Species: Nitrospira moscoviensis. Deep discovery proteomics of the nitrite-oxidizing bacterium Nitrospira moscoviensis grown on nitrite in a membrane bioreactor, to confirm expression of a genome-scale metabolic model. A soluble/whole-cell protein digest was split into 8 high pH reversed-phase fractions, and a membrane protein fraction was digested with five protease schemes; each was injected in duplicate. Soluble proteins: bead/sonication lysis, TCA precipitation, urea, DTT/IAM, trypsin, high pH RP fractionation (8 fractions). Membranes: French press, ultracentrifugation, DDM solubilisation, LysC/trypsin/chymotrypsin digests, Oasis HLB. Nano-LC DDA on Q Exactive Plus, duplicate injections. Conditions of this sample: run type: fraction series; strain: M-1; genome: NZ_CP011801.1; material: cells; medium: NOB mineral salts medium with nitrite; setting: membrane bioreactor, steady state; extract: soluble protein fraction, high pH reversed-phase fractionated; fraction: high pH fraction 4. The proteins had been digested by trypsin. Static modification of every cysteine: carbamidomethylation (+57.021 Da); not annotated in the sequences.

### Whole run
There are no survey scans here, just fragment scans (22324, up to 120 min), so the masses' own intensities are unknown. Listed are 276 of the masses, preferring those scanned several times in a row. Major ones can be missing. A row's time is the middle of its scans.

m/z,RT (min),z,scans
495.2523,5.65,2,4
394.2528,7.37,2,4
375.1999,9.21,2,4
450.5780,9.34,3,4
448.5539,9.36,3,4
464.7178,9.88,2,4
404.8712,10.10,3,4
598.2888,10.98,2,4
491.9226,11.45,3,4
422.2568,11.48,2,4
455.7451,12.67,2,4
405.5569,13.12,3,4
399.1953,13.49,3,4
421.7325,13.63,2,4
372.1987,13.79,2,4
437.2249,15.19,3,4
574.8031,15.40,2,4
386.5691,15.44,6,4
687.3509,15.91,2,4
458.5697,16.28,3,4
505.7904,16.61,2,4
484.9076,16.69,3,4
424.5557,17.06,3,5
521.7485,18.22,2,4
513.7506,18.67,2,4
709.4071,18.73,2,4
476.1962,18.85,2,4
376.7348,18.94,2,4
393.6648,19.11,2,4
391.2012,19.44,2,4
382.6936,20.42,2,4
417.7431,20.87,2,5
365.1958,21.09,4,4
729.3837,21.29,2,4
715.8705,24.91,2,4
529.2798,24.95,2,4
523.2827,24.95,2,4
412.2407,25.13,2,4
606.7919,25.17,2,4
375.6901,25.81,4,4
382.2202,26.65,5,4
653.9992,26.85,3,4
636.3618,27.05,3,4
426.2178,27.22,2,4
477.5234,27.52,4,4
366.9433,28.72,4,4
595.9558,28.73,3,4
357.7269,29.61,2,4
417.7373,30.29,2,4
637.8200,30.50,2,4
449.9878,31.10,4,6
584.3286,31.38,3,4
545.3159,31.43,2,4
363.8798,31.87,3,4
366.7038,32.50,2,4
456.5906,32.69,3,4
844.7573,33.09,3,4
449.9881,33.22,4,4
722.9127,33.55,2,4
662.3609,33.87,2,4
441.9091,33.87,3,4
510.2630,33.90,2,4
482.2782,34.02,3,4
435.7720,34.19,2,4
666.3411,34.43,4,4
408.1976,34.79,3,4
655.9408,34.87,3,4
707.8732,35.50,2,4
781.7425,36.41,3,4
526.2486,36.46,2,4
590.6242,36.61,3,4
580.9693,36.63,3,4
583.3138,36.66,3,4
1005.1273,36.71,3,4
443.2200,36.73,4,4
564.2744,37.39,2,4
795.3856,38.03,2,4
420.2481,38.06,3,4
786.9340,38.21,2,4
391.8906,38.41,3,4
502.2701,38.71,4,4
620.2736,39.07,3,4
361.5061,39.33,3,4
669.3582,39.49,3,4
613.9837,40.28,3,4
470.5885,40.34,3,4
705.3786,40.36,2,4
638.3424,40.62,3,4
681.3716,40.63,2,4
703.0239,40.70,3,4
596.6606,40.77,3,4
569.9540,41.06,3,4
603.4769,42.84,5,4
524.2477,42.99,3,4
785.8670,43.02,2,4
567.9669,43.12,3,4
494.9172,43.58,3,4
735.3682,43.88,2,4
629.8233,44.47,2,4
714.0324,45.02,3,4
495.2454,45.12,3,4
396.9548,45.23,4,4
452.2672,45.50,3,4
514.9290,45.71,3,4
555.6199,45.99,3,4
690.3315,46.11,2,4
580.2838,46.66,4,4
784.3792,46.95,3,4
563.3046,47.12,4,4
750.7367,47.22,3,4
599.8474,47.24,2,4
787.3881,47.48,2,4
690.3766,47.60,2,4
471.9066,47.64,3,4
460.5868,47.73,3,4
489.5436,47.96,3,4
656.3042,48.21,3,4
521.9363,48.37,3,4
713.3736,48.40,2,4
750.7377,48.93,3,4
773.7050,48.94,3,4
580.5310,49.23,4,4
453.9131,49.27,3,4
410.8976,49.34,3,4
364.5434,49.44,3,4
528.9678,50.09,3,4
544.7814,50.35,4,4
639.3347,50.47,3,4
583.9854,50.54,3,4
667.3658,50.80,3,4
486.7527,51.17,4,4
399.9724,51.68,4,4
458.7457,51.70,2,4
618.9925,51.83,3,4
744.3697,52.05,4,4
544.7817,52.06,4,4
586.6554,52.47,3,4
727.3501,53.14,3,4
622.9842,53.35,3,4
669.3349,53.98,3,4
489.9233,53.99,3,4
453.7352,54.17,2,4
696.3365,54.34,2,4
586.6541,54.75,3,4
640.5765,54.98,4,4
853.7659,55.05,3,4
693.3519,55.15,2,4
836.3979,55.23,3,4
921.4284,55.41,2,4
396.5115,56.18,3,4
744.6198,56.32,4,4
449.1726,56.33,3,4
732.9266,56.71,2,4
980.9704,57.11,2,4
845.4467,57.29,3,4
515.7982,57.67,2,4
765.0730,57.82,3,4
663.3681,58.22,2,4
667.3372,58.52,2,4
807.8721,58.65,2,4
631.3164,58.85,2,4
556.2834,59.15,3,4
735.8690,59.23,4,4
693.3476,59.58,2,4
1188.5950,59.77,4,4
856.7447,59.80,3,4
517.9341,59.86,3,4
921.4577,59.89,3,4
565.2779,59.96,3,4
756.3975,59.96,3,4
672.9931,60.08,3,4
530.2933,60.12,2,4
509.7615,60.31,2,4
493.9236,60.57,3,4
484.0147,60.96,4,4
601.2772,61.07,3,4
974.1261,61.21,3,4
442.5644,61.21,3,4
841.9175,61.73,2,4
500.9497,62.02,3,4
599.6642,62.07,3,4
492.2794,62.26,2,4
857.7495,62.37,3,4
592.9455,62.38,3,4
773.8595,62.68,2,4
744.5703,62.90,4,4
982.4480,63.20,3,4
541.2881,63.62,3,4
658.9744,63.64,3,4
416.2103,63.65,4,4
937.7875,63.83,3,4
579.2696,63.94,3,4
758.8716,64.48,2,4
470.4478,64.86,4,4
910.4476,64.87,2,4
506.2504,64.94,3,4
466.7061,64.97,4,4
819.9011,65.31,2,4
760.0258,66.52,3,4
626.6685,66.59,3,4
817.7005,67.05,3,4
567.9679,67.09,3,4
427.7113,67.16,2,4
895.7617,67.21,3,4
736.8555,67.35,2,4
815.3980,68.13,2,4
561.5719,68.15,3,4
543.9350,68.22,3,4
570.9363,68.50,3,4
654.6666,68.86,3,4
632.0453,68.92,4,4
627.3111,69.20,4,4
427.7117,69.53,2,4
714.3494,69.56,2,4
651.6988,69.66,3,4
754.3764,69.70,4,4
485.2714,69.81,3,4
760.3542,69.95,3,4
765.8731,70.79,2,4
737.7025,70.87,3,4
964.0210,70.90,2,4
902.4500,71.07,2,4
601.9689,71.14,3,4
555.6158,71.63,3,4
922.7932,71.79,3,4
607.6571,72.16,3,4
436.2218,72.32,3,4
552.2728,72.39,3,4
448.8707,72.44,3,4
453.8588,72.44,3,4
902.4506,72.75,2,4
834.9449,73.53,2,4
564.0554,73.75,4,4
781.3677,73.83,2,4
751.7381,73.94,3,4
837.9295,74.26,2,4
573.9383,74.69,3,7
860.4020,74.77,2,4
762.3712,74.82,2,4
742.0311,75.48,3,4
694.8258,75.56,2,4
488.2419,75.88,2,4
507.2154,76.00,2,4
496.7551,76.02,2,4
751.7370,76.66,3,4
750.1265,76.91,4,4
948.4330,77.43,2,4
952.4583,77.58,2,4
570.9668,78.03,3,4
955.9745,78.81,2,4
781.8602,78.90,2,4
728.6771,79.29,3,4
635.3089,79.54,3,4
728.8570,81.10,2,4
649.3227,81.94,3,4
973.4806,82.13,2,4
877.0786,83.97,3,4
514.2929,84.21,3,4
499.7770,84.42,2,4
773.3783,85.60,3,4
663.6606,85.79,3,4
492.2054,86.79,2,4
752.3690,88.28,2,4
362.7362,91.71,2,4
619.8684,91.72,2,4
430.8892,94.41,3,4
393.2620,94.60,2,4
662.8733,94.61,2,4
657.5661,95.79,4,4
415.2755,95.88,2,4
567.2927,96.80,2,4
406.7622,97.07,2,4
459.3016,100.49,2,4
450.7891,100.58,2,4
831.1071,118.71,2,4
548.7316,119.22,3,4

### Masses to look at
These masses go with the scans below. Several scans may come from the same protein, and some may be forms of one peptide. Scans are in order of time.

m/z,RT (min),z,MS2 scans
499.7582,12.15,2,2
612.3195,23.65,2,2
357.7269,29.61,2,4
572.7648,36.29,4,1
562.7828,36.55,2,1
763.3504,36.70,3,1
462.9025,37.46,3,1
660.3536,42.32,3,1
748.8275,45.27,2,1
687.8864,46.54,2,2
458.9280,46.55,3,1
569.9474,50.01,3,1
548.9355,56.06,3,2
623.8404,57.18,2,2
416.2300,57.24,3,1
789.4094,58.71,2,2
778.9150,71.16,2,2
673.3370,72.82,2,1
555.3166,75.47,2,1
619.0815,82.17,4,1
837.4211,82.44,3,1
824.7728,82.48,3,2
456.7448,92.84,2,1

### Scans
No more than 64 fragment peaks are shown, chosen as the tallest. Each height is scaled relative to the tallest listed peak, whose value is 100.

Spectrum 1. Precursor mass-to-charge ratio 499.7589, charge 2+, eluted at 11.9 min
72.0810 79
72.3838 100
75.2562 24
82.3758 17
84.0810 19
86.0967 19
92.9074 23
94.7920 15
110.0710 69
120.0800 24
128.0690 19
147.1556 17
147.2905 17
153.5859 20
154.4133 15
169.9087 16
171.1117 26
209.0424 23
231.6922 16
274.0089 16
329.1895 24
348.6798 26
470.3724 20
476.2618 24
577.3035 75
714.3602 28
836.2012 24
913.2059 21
Annotation:
- y3 +PGR, 329.1895
- y4 +F, 476.2618
- y5 +T, 577.3035
- y6 +H, 714.3602
- b2 +VA, 171.1117
- y6-H2O 2+, 348.6798
- Imm-V, 72.0810
- Imm-H, 110.0710
- Imm-F, 120.0800
Call: VANHTFPGR, probability 99%
Protein: Cytochrome c-552/4 domain-containing protein (NITMOv2_3614, A0A0K2GGD7)

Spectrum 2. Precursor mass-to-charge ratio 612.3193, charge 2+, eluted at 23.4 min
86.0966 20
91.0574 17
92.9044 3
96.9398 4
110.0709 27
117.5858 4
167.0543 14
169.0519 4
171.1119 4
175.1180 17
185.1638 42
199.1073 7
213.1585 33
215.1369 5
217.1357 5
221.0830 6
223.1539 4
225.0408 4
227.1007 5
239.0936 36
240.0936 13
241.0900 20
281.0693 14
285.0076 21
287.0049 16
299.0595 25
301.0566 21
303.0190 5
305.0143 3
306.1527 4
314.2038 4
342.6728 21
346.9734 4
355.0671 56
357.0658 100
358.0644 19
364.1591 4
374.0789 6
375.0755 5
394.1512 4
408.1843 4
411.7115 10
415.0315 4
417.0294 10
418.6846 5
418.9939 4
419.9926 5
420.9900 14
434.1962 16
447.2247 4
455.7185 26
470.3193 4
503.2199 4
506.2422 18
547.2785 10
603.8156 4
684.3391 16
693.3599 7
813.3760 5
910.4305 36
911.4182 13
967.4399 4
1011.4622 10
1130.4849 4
Annotation:
- y1 +R, 175.1180
- y4 +SGD, 434.1962
- y5 +L, 547.2785
- y6 +H, 684.3391
- y6 2+, 342.6728
- y7 +E, 813.3760
- y8 +P, 910.4305
- y8 2+, 455.7185
- y9 2+ +T, 506.2422
- b2 +VI, 213.1585
- b3 +T, 314.2038
- a2, 185.1638
- internal-PEH, 364.1591
- Imm-L/I, 86.0966
- Imm-H, 110.0709
Call: VITPEHLSGDR, probability 99%
Protein: Uncharacterized protein (NITMOv2_0186, A0A0K2G6M7)

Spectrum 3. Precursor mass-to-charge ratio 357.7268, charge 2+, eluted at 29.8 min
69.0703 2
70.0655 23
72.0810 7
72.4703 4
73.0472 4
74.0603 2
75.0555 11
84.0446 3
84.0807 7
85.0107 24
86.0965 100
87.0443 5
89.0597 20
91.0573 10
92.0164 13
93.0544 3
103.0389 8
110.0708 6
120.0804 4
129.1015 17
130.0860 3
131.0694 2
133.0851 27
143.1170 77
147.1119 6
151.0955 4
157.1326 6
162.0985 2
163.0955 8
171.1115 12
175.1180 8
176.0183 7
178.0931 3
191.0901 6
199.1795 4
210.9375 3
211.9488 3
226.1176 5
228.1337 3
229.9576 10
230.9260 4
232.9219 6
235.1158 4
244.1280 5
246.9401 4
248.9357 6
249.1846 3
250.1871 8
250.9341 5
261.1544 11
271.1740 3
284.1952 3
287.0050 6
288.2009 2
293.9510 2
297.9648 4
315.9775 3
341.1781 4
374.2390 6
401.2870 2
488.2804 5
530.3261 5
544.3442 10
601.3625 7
Annotation:
- y1 +K, 147.1119
- y2 +N, 261.1544
- y3 +L, 374.2390
- y5 +GL, 544.3442
- b2 +GI, 171.1115
- b3 +G, 228.1337
- y1-H2O, 129.1015
- y1-NH3, 130.0860
- y2-NH3, 244.1280
- a2, 143.1170
- internal-IGL, 284.1952
- Imm-K-NH3, 84.0807
- Imm-L/I, 86.0965
Call: GIGLLNK, probability 95%
Protein: Riboflavin biosynthesis protein RibBA (ribBA, A0A0K2G9V5)

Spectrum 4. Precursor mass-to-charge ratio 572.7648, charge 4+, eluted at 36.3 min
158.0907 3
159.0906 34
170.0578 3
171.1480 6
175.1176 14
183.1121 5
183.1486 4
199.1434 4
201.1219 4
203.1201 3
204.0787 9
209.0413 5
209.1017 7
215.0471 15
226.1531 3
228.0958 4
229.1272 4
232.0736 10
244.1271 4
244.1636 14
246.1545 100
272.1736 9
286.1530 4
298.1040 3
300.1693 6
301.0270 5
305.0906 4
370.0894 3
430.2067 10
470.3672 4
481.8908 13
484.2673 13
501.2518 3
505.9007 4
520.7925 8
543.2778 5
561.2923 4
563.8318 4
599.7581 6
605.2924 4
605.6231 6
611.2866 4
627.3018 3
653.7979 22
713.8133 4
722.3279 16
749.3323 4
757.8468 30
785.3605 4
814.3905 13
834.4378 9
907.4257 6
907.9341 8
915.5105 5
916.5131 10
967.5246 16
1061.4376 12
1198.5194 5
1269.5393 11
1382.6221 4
Annotation:
- y1 +R, 175.1176
- y2 +A, 246.1545
- y5 +TVD, 561.2923
- y13 2+, 653.7979
- y14 2+ +H, 722.3279
- y14 3+, 481.8908
- y15 2+ +A, 757.8468
- y16 2+ +I, 814.3905
- y17 2+ +W, 907.4257
- y17 3+, 605.2924
- b2 +AC, 232.0736
- y1-NH3, 158.0907
- y2-NH3, 229.1272
- y14-NH3 2+, 713.8133
- y15-NH3 2+, 749.3323
- a2, 204.0787
- internal-TV-H2O, 183.1121
- internal-TV, 201.1219
- internal-AH, 209.1017
- internal-SGV, 244.1271
- internal-WI-CO, 272.1736
- internal-VW, 286.1530
- internal-WI, 300.1693
- internal-CSG, 305.0906
- internal-SGVW, 430.2067
- Imm-W, 159.0906
- y17 3+ M+1, 605.6231
- y17 2+ M+1, 907.9341
Call: ACSGVWIAHGSGSADRDTVDAR, probability 90%
Protein: Alpha,alpha-trehalose-phosphate synthase (UDP-forming) (NITMOv2_2494, A0A0K2GE99)

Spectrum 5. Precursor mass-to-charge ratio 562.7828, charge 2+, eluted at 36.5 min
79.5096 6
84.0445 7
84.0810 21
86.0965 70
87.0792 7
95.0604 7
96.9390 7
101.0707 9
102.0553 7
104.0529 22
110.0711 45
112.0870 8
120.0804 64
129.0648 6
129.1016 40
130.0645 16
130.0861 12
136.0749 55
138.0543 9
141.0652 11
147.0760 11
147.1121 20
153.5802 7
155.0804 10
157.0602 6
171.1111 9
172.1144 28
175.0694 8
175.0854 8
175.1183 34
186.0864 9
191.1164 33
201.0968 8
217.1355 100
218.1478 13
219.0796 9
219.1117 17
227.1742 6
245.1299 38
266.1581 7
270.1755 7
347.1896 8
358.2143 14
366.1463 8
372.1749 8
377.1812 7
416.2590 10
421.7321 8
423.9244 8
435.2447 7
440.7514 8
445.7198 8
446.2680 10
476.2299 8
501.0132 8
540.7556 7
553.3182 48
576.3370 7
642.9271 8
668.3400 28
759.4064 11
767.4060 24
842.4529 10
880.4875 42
Annotation:
- y1 +K, 147.1121
- y2 +A, 218.1478
- y3 +E, 347.1896
- y4 +E, 476.2299
- b2 +FA, 219.1117
- b3 +M[Oxidation], 366.1463
- y1-H2O, 129.1016
- y1-NH3, 130.0861
- y8-CH4SO, 842.4529
- a2, 191.1164
- internal-IEE, 372.1749
- Imm-E-H2O, 84.0445
- Imm-K-NH3, 84.0810
- Imm-L/I, 86.0965
- Imm-E, 102.0553
- Imm-M, 104.0529
- Imm-F, 120.0804
Call: FAM[Oxidation]AVIEEAK, probability 99%
Protein: Alpha,alpha-trehalose-phosphate synthase (UDP-forming) (NITMOv2_2494, A0A0K2GE99)
Probably mixed in: MILVDHQIR/2 at m/z 562.81, with y1 175.1183, b2 245.1299, b3 358.2143, y3 416.2590, y4 553.3182, y5 668.3400, y6 767.4060

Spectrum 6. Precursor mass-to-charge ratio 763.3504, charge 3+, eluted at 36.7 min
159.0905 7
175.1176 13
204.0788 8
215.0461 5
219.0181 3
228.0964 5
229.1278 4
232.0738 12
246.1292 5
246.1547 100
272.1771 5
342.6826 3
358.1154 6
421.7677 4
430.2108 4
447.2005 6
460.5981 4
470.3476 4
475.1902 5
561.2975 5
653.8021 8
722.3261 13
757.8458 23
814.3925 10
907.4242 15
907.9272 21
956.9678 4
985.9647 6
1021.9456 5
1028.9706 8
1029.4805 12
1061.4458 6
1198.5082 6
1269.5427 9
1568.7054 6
Same neutral mass as scan 4, in a different charge state and at about the same time. Recurring here: scan 4's y1, y2, y5, y13 2+, y14 2+, y15 2+, y16 2+ and y17 2+.
Annotation:
- y1 +R, 175.1176
- y2 +A, 246.1547
- y5 +TVD, 561.2975
- y13 2+, 653.8021
- y14 2+ +H, 722.3261
- y15 2+ +A, 757.8458
- y16 2+ +I, 814.3925
- y17 2+ +W, 907.4242
- y18 2+ +V, 956.9678
- y20 2+ +SG, 1028.9706
- b2 +AC, 232.0738
- b5 +SGV, 475.1902
- b20 2+, 1021.9456
- y2-NH3, 229.1278
- b4-H2O, 358.1154
- a2, 204.0788
- a5, 447.2005
- Imm-W, 159.0905
- y17 2+ M+1, 907.9272
- y20 2+ M+1, 1029.4805
Call: ACSGVWIAHGSGSADRDTVDAR, probability 90%
Protein: Alpha,alpha-trehalose-phosphate synthase (UDP-forming) (NITMOv2_2494, A0A0K2GE99)

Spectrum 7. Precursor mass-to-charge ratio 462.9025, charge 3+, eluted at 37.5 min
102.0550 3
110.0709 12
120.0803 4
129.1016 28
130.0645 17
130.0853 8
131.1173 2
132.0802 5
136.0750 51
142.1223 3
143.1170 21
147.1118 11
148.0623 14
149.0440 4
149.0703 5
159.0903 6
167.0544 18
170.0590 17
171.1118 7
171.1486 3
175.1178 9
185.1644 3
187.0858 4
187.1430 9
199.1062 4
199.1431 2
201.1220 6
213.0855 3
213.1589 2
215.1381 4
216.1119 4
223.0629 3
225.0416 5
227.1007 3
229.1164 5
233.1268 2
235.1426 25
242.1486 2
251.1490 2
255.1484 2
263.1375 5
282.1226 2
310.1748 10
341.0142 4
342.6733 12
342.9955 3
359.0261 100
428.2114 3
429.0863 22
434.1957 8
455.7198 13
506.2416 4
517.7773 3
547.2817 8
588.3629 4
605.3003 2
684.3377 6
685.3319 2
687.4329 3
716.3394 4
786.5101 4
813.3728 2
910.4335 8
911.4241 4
Against scan 2, this peptide measures about 163.06 Da heavier. Shared peaks include that scan's y4, y5, y6, y6 2+, y7, y8, y8 2+ and y9 2+.
Annotation:
- y1 +R, 175.1178
- y4 +SGD, 434.1957
- y5 +L, 547.2817
- y6 +H, 684.3377
- y6 2+, 342.6733
- y7 +E, 813.3728
- y8 +P, 910.4335
- y8 2+, 455.7198
- y9 2+ +T, 506.2416
- b2 +YV, 263.1375
- a2, 235.1426
- Imm-E, 102.0550
- Imm-H, 110.0709
- Imm-Y, 136.0750
Call: YVITPEHLSGDR, probability 99%
Protein: Uncharacterized protein (NITMOv2_0186, A0A0K2G6M7)

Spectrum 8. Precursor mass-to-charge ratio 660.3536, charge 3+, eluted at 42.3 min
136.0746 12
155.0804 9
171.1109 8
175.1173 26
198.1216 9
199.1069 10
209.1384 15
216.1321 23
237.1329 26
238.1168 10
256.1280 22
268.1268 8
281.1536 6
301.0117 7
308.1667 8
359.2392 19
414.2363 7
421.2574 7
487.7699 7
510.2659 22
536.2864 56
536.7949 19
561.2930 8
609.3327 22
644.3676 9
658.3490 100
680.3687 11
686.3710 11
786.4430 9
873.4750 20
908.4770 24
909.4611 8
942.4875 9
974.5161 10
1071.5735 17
Annotation:
- y1 +R, 175.1173
- y3 +LA, 359.2392
- y5 +SD, 561.2930
- y5 2+, 281.1536
- y6 +P, 658.3490
- y7 +K, 786.4430
- y8 +S, 873.4750
- y9 +T, 974.5161
- y9 2+, 487.7699
- y10 +P, 1071.5735
- y10 2+, 536.2864
- b5, 510.2659
- b6 +V, 609.3327
- b7 +A, 680.3687
- b9 +ID, 908.4770
- b2-H2O, 155.0804
- b3-H2O, 256.1280
- internal-VA, 171.1109
- internal-SK-H2O, 198.1216
- internal-PT, 199.1069
- internal-VH-CO, 209.1384
- internal-SK, 216.1321
- internal-VH, 237.1329
Call: ATTVHVAIDPTSKPSDLAR, probability 99%
Protein: Riboflavin biosynthesis protein RibBA (ribBA, A0A0K2G9V5)

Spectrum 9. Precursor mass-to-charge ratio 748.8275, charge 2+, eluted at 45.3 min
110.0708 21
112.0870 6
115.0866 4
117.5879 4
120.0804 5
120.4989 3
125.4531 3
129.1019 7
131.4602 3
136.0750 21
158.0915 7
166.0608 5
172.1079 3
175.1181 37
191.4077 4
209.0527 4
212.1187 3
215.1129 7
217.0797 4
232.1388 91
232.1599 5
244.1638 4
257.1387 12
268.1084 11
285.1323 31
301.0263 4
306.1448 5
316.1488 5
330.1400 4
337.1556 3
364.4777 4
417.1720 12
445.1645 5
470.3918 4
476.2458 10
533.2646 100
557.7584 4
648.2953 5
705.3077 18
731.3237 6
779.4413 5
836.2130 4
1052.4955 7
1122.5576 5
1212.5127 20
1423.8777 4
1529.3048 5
Annotation:
- y1 +R, 175.1181
- y4 +SVD, 476.2458
- y9, 1052.4955
- y10 +C, 1212.5127
- b2 +FH, 285.1323
- b3 +C, 445.1645
- y1-NH3, 158.0915
- a2, 257.1387
- a3, 417.1720
- internal-IDS, 316.1488
- Imm-H, 110.0708
- Imm-R-NH3, 112.0870
- Imm-F, 120.0804
Call: FHCSNFIDSVDR, probability 90%
Protein: Alpha,alpha-trehalose-phosphate synthase (UDP-forming) (NITMOv2_2494, A0A0K2GE99)

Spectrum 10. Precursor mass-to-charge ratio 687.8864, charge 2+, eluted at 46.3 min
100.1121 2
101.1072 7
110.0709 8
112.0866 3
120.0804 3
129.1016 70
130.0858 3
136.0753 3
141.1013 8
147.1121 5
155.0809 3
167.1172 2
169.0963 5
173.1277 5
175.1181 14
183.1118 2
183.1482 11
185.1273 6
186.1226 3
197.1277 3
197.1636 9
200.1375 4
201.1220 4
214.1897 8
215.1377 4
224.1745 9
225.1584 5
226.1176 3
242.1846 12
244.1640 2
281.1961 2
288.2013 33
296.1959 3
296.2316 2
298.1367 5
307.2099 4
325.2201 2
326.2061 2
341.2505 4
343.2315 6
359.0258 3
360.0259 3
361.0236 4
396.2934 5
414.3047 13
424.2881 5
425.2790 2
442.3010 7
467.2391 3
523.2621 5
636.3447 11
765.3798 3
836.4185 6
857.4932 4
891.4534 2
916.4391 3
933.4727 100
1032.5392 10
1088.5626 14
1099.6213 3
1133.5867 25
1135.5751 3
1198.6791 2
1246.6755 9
Annotation:
- y1 +R, 175.1181
- y5, 523.2621
- y6 +L, 636.3447
- y7 +E, 765.3798
- y8 +A, 836.4185
- y9 +P, 933.4727
- y9 2+, 467.2391
- y10 +V, 1032.5392
- y11 +T, 1133.5867
- y12 +L, 1246.6755
- b2 +KL, 242.1846
- b3 +T, 343.2315
- b4 +V, 442.3010
- y9-NH3, 916.4391
- b2-H2O, 224.1745
- b2-NH3, 225.1584
- b3-H2O, 325.2201
- b3-NH3, 326.2061
- b4-H2O, 424.2881
- b4-NH3, 425.2790
- a1, 101.1072
- a2, 214.1897
- a4, 414.3047
- internal-PA-CO, 141.1013
- internal-PA, 169.0963
- internal-TV-CO, 173.1277
- internal-TV-H2O, 183.1118
- internal-VP, 197.1277
- internal-TV, 201.1220
- internal-LT, 215.1377
- internal-PAE, 298.1367
- Imm-R-NH3, 112.0866
- Imm-Y, 136.0753
Call: KLTVPAELGYGAR, probability 99%
Protein: Peptidyl-prolyl cis-trans isomerase (fbp, A0A0K2G7T4)

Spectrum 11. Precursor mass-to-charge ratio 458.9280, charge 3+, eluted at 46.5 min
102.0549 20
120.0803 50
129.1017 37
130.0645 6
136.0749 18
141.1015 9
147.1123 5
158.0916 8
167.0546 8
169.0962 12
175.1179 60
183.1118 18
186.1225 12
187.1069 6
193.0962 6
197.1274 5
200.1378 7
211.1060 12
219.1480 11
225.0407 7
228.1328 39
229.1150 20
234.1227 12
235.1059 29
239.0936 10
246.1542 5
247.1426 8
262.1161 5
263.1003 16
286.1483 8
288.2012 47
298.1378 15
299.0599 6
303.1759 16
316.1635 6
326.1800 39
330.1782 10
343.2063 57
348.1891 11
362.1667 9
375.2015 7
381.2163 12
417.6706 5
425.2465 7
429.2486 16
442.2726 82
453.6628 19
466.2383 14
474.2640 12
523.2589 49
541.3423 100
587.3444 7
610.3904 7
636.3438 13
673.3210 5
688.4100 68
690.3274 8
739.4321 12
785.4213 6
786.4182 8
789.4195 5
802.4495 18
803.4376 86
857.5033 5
Same neutral mass as scan 10, at another charge and at about the same time. Shared peaks include that scan's y1, y5 and y6.
Annotation:
- y1 +R, 175.1179
- y2 +A, 246.1542
- y3 +G, 303.1759
- y4 +Y, 466.2383
- y5 +G, 523.2589
- y6 +L, 636.3438
- b6, 610.3904
- b7 +E, 739.4321
- y1-NH3, 158.0916
- y3-NH3, 286.1483
- Imm-E, 102.0549
- Imm-Y, 136.0749
Call: KLTVPAELGYGAR, probability 99%
Protein: Peptidyl-prolyl cis-trans isomerase (fbp, A0A0K2G7T4)
Probably mixed in: INFVVPAR/2 at m/z 458.27, with b2 228.1328, y3 343.2063, b3 375.2015, y4 442.2726, y5 541.3423, y6 688.4100, y7 802.4495

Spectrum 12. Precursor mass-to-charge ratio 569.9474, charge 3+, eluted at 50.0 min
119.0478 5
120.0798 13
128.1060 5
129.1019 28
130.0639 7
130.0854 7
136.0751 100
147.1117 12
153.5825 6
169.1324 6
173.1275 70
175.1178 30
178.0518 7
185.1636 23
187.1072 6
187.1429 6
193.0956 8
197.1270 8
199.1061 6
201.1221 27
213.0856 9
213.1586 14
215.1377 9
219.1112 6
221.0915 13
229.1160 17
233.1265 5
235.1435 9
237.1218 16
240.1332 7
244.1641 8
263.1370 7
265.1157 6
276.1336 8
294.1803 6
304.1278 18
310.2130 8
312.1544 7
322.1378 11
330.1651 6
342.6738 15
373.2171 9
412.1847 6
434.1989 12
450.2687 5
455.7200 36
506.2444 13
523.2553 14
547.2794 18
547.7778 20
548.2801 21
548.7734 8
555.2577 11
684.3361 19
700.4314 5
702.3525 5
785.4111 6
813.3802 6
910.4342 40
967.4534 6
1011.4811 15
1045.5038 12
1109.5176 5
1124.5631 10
Against scan 7, the neutral mass is about 321.13 Da heavier. Shared peaks include that scan's y4, y5, y6, y6 2+, y7, y8, y8 2+ and y9 2+.
Annotation:
- y1 +R, 175.1178
- y4 +SGD, 434.1989
- y5 +L, 547.2794
- y6 +H, 684.3361
- y6 2+, 342.6738
- y7 +E, 813.3802
- y8 +P, 910.4342
- y8 2+, 455.7200
- y9 +T, 1011.4811
- y9 2+, 506.2444
- y10 +I, 1124.5631
- b2 +YG, 221.0915
- b3 +T, 322.1378
- b3-H2O, 304.1278
- a2, 193.0956
- internal-LS-CO, 173.1275
- internal-VI-CO, 185.1636
- internal-IT-CO, 187.1429
- internal-IT-H2O, 197.1270
- internal-TP, 199.1061
- internal-LS, 201.1221
- internal-VI, 213.1586
- internal-IT, 215.1377
- internal-YV-CO, 235.1435
- internal-TY-CO, 237.1218
- internal-YV, 263.1370
- internal-TY, 265.1157
- Imm-Y, 136.0751
Call: YGTYVITPEHLSGDR, probability 99%
Protein: Uncharacterized protein (NITMOv2_0186, A0A0K2G6M7)

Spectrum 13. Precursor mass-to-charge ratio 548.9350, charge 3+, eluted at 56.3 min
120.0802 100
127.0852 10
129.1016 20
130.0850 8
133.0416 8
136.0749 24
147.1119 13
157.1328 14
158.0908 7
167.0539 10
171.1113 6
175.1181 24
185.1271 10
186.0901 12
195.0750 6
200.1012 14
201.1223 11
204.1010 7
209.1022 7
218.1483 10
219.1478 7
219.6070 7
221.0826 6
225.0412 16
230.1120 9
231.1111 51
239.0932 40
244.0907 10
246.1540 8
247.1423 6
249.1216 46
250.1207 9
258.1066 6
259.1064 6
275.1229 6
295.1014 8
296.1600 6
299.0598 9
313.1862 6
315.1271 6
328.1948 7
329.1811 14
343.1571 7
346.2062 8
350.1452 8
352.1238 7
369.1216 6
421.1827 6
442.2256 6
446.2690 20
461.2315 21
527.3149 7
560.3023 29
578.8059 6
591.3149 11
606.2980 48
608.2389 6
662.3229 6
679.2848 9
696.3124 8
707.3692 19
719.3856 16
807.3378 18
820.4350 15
Annotation:
- y1 +K, 147.1119
- y2 +A, 218.1483
- y3 +Q, 346.2062
- y4 +D, 461.2315
- y5 +V, 560.3023
- y6 +F, 707.3692
- y10 2+, 578.8059
- y1-H2O, 129.1016
- y1-NH3, 130.0850
- y2-NH3, 201.1223
- y3-H2O, 328.1948
- y3-NH3, 329.1811
- b2-H2O, 259.1064
- b5-H2O, 608.2389
- b6-H2O, 679.2848
- b7-H2O, 807.3378
- a2, 249.1216
- internal-AQL, 313.1862
- internal-DQA, 315.1271
- internal-VDQ, 343.1571
- internal-PDH, 350.1452
- internal-PDHA, 421.1827
- internal-PDHAQL, 662.3229
- Imm-F, 120.0802
Call: EFPDHAQLFVDQAK, probability 99%
Protein: Cytochrome c-552/4 domain-containing protein (NITMOv2_3614, A0A0K2GGD7)

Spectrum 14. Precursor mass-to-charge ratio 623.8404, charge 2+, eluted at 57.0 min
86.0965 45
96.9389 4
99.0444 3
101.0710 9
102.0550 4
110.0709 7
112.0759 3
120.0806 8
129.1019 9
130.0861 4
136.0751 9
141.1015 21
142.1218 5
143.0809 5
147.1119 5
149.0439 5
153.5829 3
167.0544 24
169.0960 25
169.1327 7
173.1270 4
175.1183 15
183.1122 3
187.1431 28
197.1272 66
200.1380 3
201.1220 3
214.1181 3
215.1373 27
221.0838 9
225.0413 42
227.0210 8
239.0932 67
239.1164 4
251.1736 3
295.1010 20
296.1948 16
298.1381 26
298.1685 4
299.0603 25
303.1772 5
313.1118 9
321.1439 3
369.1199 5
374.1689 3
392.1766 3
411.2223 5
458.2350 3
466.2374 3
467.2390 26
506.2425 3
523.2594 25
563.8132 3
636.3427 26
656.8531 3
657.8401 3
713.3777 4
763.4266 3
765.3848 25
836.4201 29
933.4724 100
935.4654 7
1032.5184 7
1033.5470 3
Relative to scan 10, this peptide measures about 128.09 Da lighter. The peaks in common include scan 10's y1, y5, y6, y7, y8, y9 and y9 2+. Moved by the same mass: that scan's b3 to 215.1373 (b2 here).
Annotation:
- y1 +R, 175.1183
- y3 +GA, 303.1772
- y4 +Y, 466.2374
- y5 +G, 523.2594
- y6 +L, 636.3427
- y7 +E, 765.3848
- y8 +A, 836.4201
- y9 +P, 933.4724
- y9 2+, 467.2390
- b2 +LT, 215.1373
- y9-H2O 2+, 458.2350
- b2-H2O, 197.1272
- b3-H2O, 296.1948
- b8-H2O, 763.4266
- a2, 187.1431
- internal-PA-CO, 141.1015
- internal-PA, 169.0960
- internal-TV-CO, 173.1270
- internal-TV-H2O, 183.1122
- internal-TV, 201.1220
- internal-PAE, 298.1381
- internal-PAEL, 411.2223
- Imm-L/I, 86.0965
- Imm-E, 102.0550
- Imm-Y, 136.0751
Call: LTVPAELGYGAR, probability 99%
Protein: Peptidyl-prolyl cis-trans isomerase (fbp, A0A0K2G7T4)

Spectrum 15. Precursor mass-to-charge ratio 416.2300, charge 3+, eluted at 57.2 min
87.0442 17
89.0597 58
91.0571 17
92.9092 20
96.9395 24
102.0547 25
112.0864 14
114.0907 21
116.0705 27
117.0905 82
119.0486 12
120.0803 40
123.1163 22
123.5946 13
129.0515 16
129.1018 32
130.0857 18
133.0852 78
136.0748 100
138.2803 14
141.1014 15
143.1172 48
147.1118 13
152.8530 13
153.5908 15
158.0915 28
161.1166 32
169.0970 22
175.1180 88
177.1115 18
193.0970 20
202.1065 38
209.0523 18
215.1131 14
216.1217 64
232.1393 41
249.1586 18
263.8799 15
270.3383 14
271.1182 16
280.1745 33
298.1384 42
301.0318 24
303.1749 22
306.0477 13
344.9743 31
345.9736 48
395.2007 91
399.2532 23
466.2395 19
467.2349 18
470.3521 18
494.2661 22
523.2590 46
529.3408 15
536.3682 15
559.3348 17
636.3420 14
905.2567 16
The same neutral mass as scan 14, at another charge and at about the same time. Shared peaks include scan 14's y1, y3, y4, y5, y6 and y9 2+.
Annotation:
- y1 +R, 175.1180
- y3 +GA, 303.1749
- y4 +Y, 466.2395
- y5 +G, 523.2590
- y6 +L, 636.3420
- y9 2+ +PAE, 467.2349
- y1-NH3, 158.0915
- Imm-E, 102.0547
- Imm-R-NH3, 112.0864
- Imm-Y, 136.0748
Call: LTVPAELGYGAR, probability 98%
Protein: Peptidyl-prolyl cis-trans isomerase (fbp, A0A0K2G7T4)

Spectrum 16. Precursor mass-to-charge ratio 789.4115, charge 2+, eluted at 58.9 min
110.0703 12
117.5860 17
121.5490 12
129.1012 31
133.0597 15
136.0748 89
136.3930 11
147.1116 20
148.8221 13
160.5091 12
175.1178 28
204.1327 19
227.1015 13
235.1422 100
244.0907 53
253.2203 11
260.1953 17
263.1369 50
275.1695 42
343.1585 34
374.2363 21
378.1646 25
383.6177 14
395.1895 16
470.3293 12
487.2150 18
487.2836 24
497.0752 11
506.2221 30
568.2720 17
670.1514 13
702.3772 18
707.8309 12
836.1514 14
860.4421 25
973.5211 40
Annotation:
- y1 +K, 147.1116
- y2 +G, 204.1327
- y3 +A, 275.1695
- y4 +V, 374.2363
- y8, 702.3772
- y10 +GT, 860.4421
- y11 +I, 973.5211
- b2 +YV, 263.1369
- b3 +D, 378.1646
- b4 +Q, 506.2221
- y1-H2O, 129.1012
- a2, 235.1422
- internal-DQ, 244.0907
- internal-VDQ, 343.1585
- Imm-Y, 136.0748
Call: YVDQVIGTGEAAVAGK, probability 99%
Protein: Peptidyl-prolyl cis-trans isomerase (fbp, A0A0K2G7T4)

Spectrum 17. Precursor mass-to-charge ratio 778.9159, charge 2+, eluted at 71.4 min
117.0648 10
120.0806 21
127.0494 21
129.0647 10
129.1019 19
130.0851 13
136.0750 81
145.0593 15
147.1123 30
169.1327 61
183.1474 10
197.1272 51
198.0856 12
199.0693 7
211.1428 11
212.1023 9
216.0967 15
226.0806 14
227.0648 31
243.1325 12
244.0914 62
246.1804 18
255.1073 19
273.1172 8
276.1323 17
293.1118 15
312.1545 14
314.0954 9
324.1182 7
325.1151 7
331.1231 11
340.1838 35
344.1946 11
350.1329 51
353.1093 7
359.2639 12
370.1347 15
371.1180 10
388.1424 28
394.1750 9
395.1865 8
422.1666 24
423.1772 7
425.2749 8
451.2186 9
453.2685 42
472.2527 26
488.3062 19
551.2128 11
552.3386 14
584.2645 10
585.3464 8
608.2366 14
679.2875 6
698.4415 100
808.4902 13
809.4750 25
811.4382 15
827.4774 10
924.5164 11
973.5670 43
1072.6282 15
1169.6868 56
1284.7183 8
Annotation:
- y1 +K, 147.1123
- y2 +V, 246.1804
- y3 +I, 359.2639
- y4 +E, 488.3062
- y6 +PI, 698.4415
- y8 +FQ, 973.5670
- y9 +V, 1072.6282
- y10 +P, 1169.6868
- y10 2+, 585.3464
- y11 +D, 1284.7183
- b2 +GS, 145.0593
- b3 +Q, 273.1172
- b4 +D, 388.1424
- b6 +PV, 584.2645
- y1-H2O, 129.1019
- y1-NH3, 130.0851
- y7-H2O, 808.4902
- y7-NH3, 809.4750
- b2-H2O, 127.0494
- b3-H2O, 255.1073
- b4-H2O, 370.1347
- b4-NH3, 371.1180
- a2, 117.0648
- internal-DPV, 312.1545
- internal-SQD, 331.1231
- internal-PIE, 340.1838
- internal-PVF, 344.1946
- internal-PIEI, 453.2685
- internal-PVFQ, 472.2527
- internal-PIEIV, 552.3386
- Imm-F, 120.0806
Call: GSQDPVFQPIEIVK, probability 99%
Protein: Cytochrome c-552/4 domain-containing protein (NITMOv2_3614, A0A0K2GGD7)

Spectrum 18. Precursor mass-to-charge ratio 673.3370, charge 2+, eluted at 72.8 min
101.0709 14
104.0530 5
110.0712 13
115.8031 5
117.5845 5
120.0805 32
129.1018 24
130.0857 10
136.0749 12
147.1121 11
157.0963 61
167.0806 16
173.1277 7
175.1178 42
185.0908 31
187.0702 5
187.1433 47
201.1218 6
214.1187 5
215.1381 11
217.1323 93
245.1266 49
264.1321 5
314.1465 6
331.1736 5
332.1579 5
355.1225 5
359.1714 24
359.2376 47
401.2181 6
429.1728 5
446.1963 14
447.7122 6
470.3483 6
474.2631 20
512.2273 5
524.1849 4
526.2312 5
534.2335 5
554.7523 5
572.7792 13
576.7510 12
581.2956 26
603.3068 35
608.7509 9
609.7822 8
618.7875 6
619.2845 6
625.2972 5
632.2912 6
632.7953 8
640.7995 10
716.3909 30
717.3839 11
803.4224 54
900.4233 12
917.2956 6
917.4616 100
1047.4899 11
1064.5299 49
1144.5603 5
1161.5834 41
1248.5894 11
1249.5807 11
Annotation:
- y1 +R, 175.1178
- y3 +AI, 359.2376
- y4 +D, 474.2631
- y5 +E, 603.3068
- y6 +I, 716.3909
- y7 +S, 803.4224
- y8 +N, 917.4616
- y9 +F, 1064.5299
- y10 +P, 1161.5834
- y10 2+, 581.2956
- b2 +PS, 185.0908
- y10-NH3, 1144.5603
- y10-NH3 2+, 572.7792
- b2-H2O, 167.0806
- b3-H2O, 264.1321
- b5-NH3, 526.2312
- a2, 157.0963
- internal-SI-CO, 173.1277
- internal-DA, 187.0702
- internal-SI, 201.1218
- internal-PF-CO, 217.1323
- internal-PF, 245.1266
- internal-SPF-H2O, 314.1465
- internal-SPF, 332.1579
- internal-PFN, 359.1714
- Imm-F, 120.0805
Call: PSPFNSIEDAIR, probability 99%
Protein: Riboflavin biosynthesis protein RibBA (ribBA, A0A0K2G9V5)

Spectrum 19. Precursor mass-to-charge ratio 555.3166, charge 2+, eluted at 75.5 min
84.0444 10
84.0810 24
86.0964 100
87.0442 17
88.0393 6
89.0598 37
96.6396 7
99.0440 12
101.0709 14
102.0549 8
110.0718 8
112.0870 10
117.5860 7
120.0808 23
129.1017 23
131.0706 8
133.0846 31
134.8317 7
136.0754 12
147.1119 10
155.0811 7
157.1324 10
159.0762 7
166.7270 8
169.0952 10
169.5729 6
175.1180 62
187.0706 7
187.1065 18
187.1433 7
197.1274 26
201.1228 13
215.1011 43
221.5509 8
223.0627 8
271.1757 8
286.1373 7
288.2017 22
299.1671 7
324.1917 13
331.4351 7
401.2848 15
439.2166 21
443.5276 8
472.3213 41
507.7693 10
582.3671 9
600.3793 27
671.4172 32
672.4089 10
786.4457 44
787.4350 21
Annotation:
- y1 +R, 175.1180
- y2 +I, 288.2017
- y3 +I, 401.2848
- y4 +A, 472.3213
- y5 +Q, 600.3793
- y6 +A, 671.4172
- y7 +D, 786.4457
- b3 +[Gln->pyro-Glu]-QIV, 324.1917
- b4 +D, 439.2166
- y2-NH3, 271.1757
- a1, 84.0444
- a2, 197.1274
- internal-DA-CO, 159.0762
- internal-DA, 187.0706
- internal-VD-CO, 187.1065
- internal-VD, 215.1011
- internal-VDA, 286.1373
- Imm-L/I, 86.0964
- Imm-D, 88.0393
- Imm-Q, 101.0709
- Imm-R-NH3, 112.0870
Call: [Gln->pyro-Glu]-QIVDAQAIIR, probability 99%
Protein: Cobalt-precorrin-3B C(17)-methyltransferase (cbiH, A0A0K2GAP9)

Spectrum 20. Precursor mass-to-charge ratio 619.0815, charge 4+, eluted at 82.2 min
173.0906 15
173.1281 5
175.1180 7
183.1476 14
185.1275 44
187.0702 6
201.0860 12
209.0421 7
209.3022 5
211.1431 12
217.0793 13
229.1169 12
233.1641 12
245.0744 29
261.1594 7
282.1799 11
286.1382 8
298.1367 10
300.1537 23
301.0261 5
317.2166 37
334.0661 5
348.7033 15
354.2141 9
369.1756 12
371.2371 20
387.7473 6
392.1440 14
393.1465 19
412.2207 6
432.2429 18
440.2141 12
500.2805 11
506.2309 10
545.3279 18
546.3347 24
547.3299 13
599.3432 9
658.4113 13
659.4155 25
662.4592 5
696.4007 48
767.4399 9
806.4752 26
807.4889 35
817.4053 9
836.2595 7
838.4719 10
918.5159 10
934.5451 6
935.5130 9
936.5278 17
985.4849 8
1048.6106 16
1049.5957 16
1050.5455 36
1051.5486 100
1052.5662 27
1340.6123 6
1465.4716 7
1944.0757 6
Annotation:
- y1 +R, 175.1180
- y3 +PV, 371.2371
- y4 +E, 500.2805
- y5 +V, 599.3432
- y6 +P, 696.4007
- y6 2+, 348.7033
- y7 +A, 767.4399
- y8 +A, 838.4719
- y10 +PL, 1048.6106
- b2 +FL, 261.1594
- b8, 817.4053
- b10 +PA, 985.4849
- y3-NH3, 354.2141
- a2, 233.1641
- internal-APL, 282.1799
- internal-EPA, 298.1367
- internal-APAE, 369.1756
- internal-PAEAA, 440.2141
Call: FLGVAAEEPAPAEAAPLAAPVEPVR via the M+1 peak, probability 90%
Protein: Uncharacterized protein (NITMOv2_0186, A0A0K2G6M7)

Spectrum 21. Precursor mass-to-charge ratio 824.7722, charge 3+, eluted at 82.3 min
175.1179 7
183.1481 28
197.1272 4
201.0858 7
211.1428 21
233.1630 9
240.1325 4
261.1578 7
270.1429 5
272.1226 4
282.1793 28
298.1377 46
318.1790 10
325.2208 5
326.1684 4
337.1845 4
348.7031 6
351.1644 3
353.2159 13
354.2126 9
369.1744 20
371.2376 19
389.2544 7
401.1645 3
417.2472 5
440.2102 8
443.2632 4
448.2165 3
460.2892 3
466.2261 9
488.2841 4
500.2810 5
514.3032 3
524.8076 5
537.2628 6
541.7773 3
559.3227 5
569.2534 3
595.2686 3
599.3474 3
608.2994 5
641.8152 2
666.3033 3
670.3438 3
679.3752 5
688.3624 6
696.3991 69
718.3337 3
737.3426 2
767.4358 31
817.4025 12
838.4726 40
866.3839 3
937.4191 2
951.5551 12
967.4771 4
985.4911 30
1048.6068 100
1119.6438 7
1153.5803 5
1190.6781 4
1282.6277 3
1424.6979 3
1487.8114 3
Annotation:
- y1 +R, 175.1179
- y3 +PV, 371.2376
- y4 +E, 500.2810
- y5 +V, 599.3474
- y6 +P, 696.3991
- y6 2+, 348.7031
- y7 +A, 767.4358
- y8 +A, 838.4726
- y9 +L, 951.5551
- y10 +P, 1048.6068
- y10 2+, 524.8076
- y11 +A, 1119.6438
- y12 +A, 1190.6781
- y15 +PAE, 1487.8114
- b2 +FL, 261.1578
- b3 +G, 318.1790
- b4 +V, 417.2472
- b5 +A, 488.2841
- b6 +A, 559.3227
- b7 +E, 688.3624
- b8 +E, 817.4025
- b10 +PA, 985.4911
- b12 +PA, 1153.5803
- b13 +E, 1282.6277
- b15 +AA, 1424.6979
- y3-NH3, 354.2126
- y6-NH3, 679.3752
- b10-H2O, 967.4771
- a2, 233.1630
- a4, 389.2544
- a5, 460.2892
- internal-PL-CO, 183.1481
- internal-PV, 197.1272
- internal-AE, 201.0858
- internal-PL, 211.1428
- internal-APA, 240.1325
- internal-AAE, 272.1226
- internal-APL, 282.1793
- internal-EPA, 298.1377
- internal-PVE, 326.1684
- internal-PAPA, 337.1845
- internal-AAPL, 353.2159
- internal-APAE, 369.1744
- internal-AAEE, 401.1645
- internal-PAEAA, 440.2102
- internal-PAPAE, 466.2261
- internal-PAPAEA, 537.2628
Call: FLGVAAEEPAPAEAAPLAAPVEPVR, probability 99%
Protein: Uncharacterized protein (NITMOv2_0186, A0A0K2G6M7)

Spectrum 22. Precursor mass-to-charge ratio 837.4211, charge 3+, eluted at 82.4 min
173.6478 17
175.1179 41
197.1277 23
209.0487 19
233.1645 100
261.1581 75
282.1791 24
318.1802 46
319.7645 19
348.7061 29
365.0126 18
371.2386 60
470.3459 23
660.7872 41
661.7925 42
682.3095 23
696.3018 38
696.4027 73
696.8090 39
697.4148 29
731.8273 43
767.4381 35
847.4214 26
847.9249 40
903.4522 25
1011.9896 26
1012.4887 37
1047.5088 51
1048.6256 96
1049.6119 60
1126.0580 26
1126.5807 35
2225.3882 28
Annotation:
- y1 +R, 175.1179
- y3 +PV, 371.2386
- y6 +PVE, 696.4027
- y6 2+, 348.7061
- y7 +A, 767.4381
- y17 2+, 847.4214
- y20 2+ +AEE, 1011.9896
- y21 2+ +A, 1047.5088
- b2 +FL, 261.1581
- b3 +G, 318.1802
- a2, 233.1645
- internal-PV, 197.1277
- internal-APL, 282.1791
- y17 2+ M+1, 847.9249
- y20 2+ M+1, 1012.4887
Call: FLGVAAEEPAPAEAAPLAAPVEPVR, carrying a calcium ion in place of two protons (+37.947 Da) at an undetermined site, probability 40%; another sequence or form, probability 60%
Protein: Uncharacterized protein (NITMOv2_0186, A0A0K2G6M7), if the peptide is right

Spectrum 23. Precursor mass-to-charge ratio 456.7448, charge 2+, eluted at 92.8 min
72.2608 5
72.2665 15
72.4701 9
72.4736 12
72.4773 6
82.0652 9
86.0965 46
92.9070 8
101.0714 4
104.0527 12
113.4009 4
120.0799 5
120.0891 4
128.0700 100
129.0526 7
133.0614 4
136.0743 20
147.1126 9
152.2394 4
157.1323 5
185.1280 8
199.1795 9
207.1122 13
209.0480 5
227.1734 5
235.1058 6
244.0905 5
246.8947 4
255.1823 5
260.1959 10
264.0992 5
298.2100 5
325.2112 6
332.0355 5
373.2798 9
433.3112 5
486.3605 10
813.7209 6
Annotation: nothing assigned
Call: none found

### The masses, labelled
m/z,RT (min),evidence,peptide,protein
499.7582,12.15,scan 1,VANHTFPGR,Cytochrome c-552/4 domain-containing protein (A0A0K2GGD7)
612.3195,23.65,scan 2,VITPEHLSGDR,Uncharacterized protein (A0A0K2G6M7)
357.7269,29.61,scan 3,GIGLLNK,ribBA
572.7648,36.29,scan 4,ACSGVWIAHGSGSADRDTVDAR,"Alpha,alpha-trehalose-phosphate synthase (UDP-forming) (A0A0K2GE99)"
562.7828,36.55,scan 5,FAM[Oxidation]AVIEEAK,"Alpha,alpha-trehalose-phosphate synthase (UDP-forming) (A0A0K2GE99)"
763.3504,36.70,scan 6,ACSGVWIAHGSGSADRDTVDAR,"Alpha,alpha-trehalose-phosphate synthase (UDP-forming) (A0A0K2GE99)"
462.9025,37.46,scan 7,YVITPEHLSGDR,Uncharacterized protein (A0A0K2G6M7)
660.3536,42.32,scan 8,ATTVHVAIDPTSKPSDLAR,ribBA
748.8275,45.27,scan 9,FHCSNFIDSVDR,"Alpha,alpha-trehalose-phosphate synthase (UDP-forming) (A0A0K2GE99)"
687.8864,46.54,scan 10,KLTVPAELGYGAR,fbp
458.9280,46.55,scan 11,KLTVPAELGYGAR,fbp
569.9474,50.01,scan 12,YGTYVITPEHLSGDR,Uncharacterized protein (A0A0K2G6M7)
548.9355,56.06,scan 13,EFPDHAQLFVDQAK,Cytochrome c-552/4 domain-containing protein (A0A0K2GGD7)
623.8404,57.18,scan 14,LTVPAELGYGAR,fbp
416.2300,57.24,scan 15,LTVPAELGYGAR,fbp
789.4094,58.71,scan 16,YVDQVIGTGEAAVAGK,fbp
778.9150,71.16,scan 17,GSQDPVFQPIEIVK,Cytochrome c-552/4 domain-containing protein (A0A0K2GGD7)
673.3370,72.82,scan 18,PSPFNSIEDAIR,ribBA
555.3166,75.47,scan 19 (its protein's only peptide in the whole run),[Gln->pyro-Glu]-QIVDAQAIIR,cbiH (rests on one peptide)
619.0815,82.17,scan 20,FLGVAAEEPAPAEAAPLAAPVEPVR via the M+1 peak,Uncharacterized protein (A0A0K2G6M7)
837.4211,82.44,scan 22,FLGVAAEEPAPAEAAPLAAPVEPVR with a calcium ion in place of two protons (+37.947 Da) (unlocalised) (only a guess),"Uncharacterized protein (A0A0K2G6M7), if the peptide is right"
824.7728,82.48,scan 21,FLGVAAEEPAPAEAAPLAAPVEPVR,Uncharacterized protein (A0A0K2G6M7)
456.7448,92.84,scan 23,unlabelled,-

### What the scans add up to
- Scans 1, 13 and 17: 3 peptides of Cytochrome c-552/4 domain-containing protein (NITMOv2_3614, A0A0K2GGD7). These scans cover residues 126-139, 260-268 and 411-424 of its 432 residues.
- Scans 2, 7, 12, 20 and 21: 4 peptides of Uncharacterized protein (NITMOv2_0186, A0A0K2G6M7). These scans cover residues 97-111 and 115-139 of its 139 residues. Scan 22 may belong here too.
- Scans 3, 8 and 18: 3 peptides of Riboflavin biosynthesis protein RibBA (ribBA, A0A0K2G9V5). These scans cover residues 2-13, 107-125 and 300-306 of its 402 residues.
- Scans 4, 5, 6 and 9: 3 peptides of Alpha,alpha-trehalose-phosphate synthase (UDP-forming) (NITMOv2_2494, A0A0K2GE99). These scans cover residues 296-317, 381-390 and 458-469 of its 749 residues.
- Scans 10, 11, 14, 15 and 16: 3 peptides of Peptidyl-prolyl cis-trans isomerase (fbp, A0A0K2G7T4). These scans cover residues 44-59 and 112-124 of its 146 residues.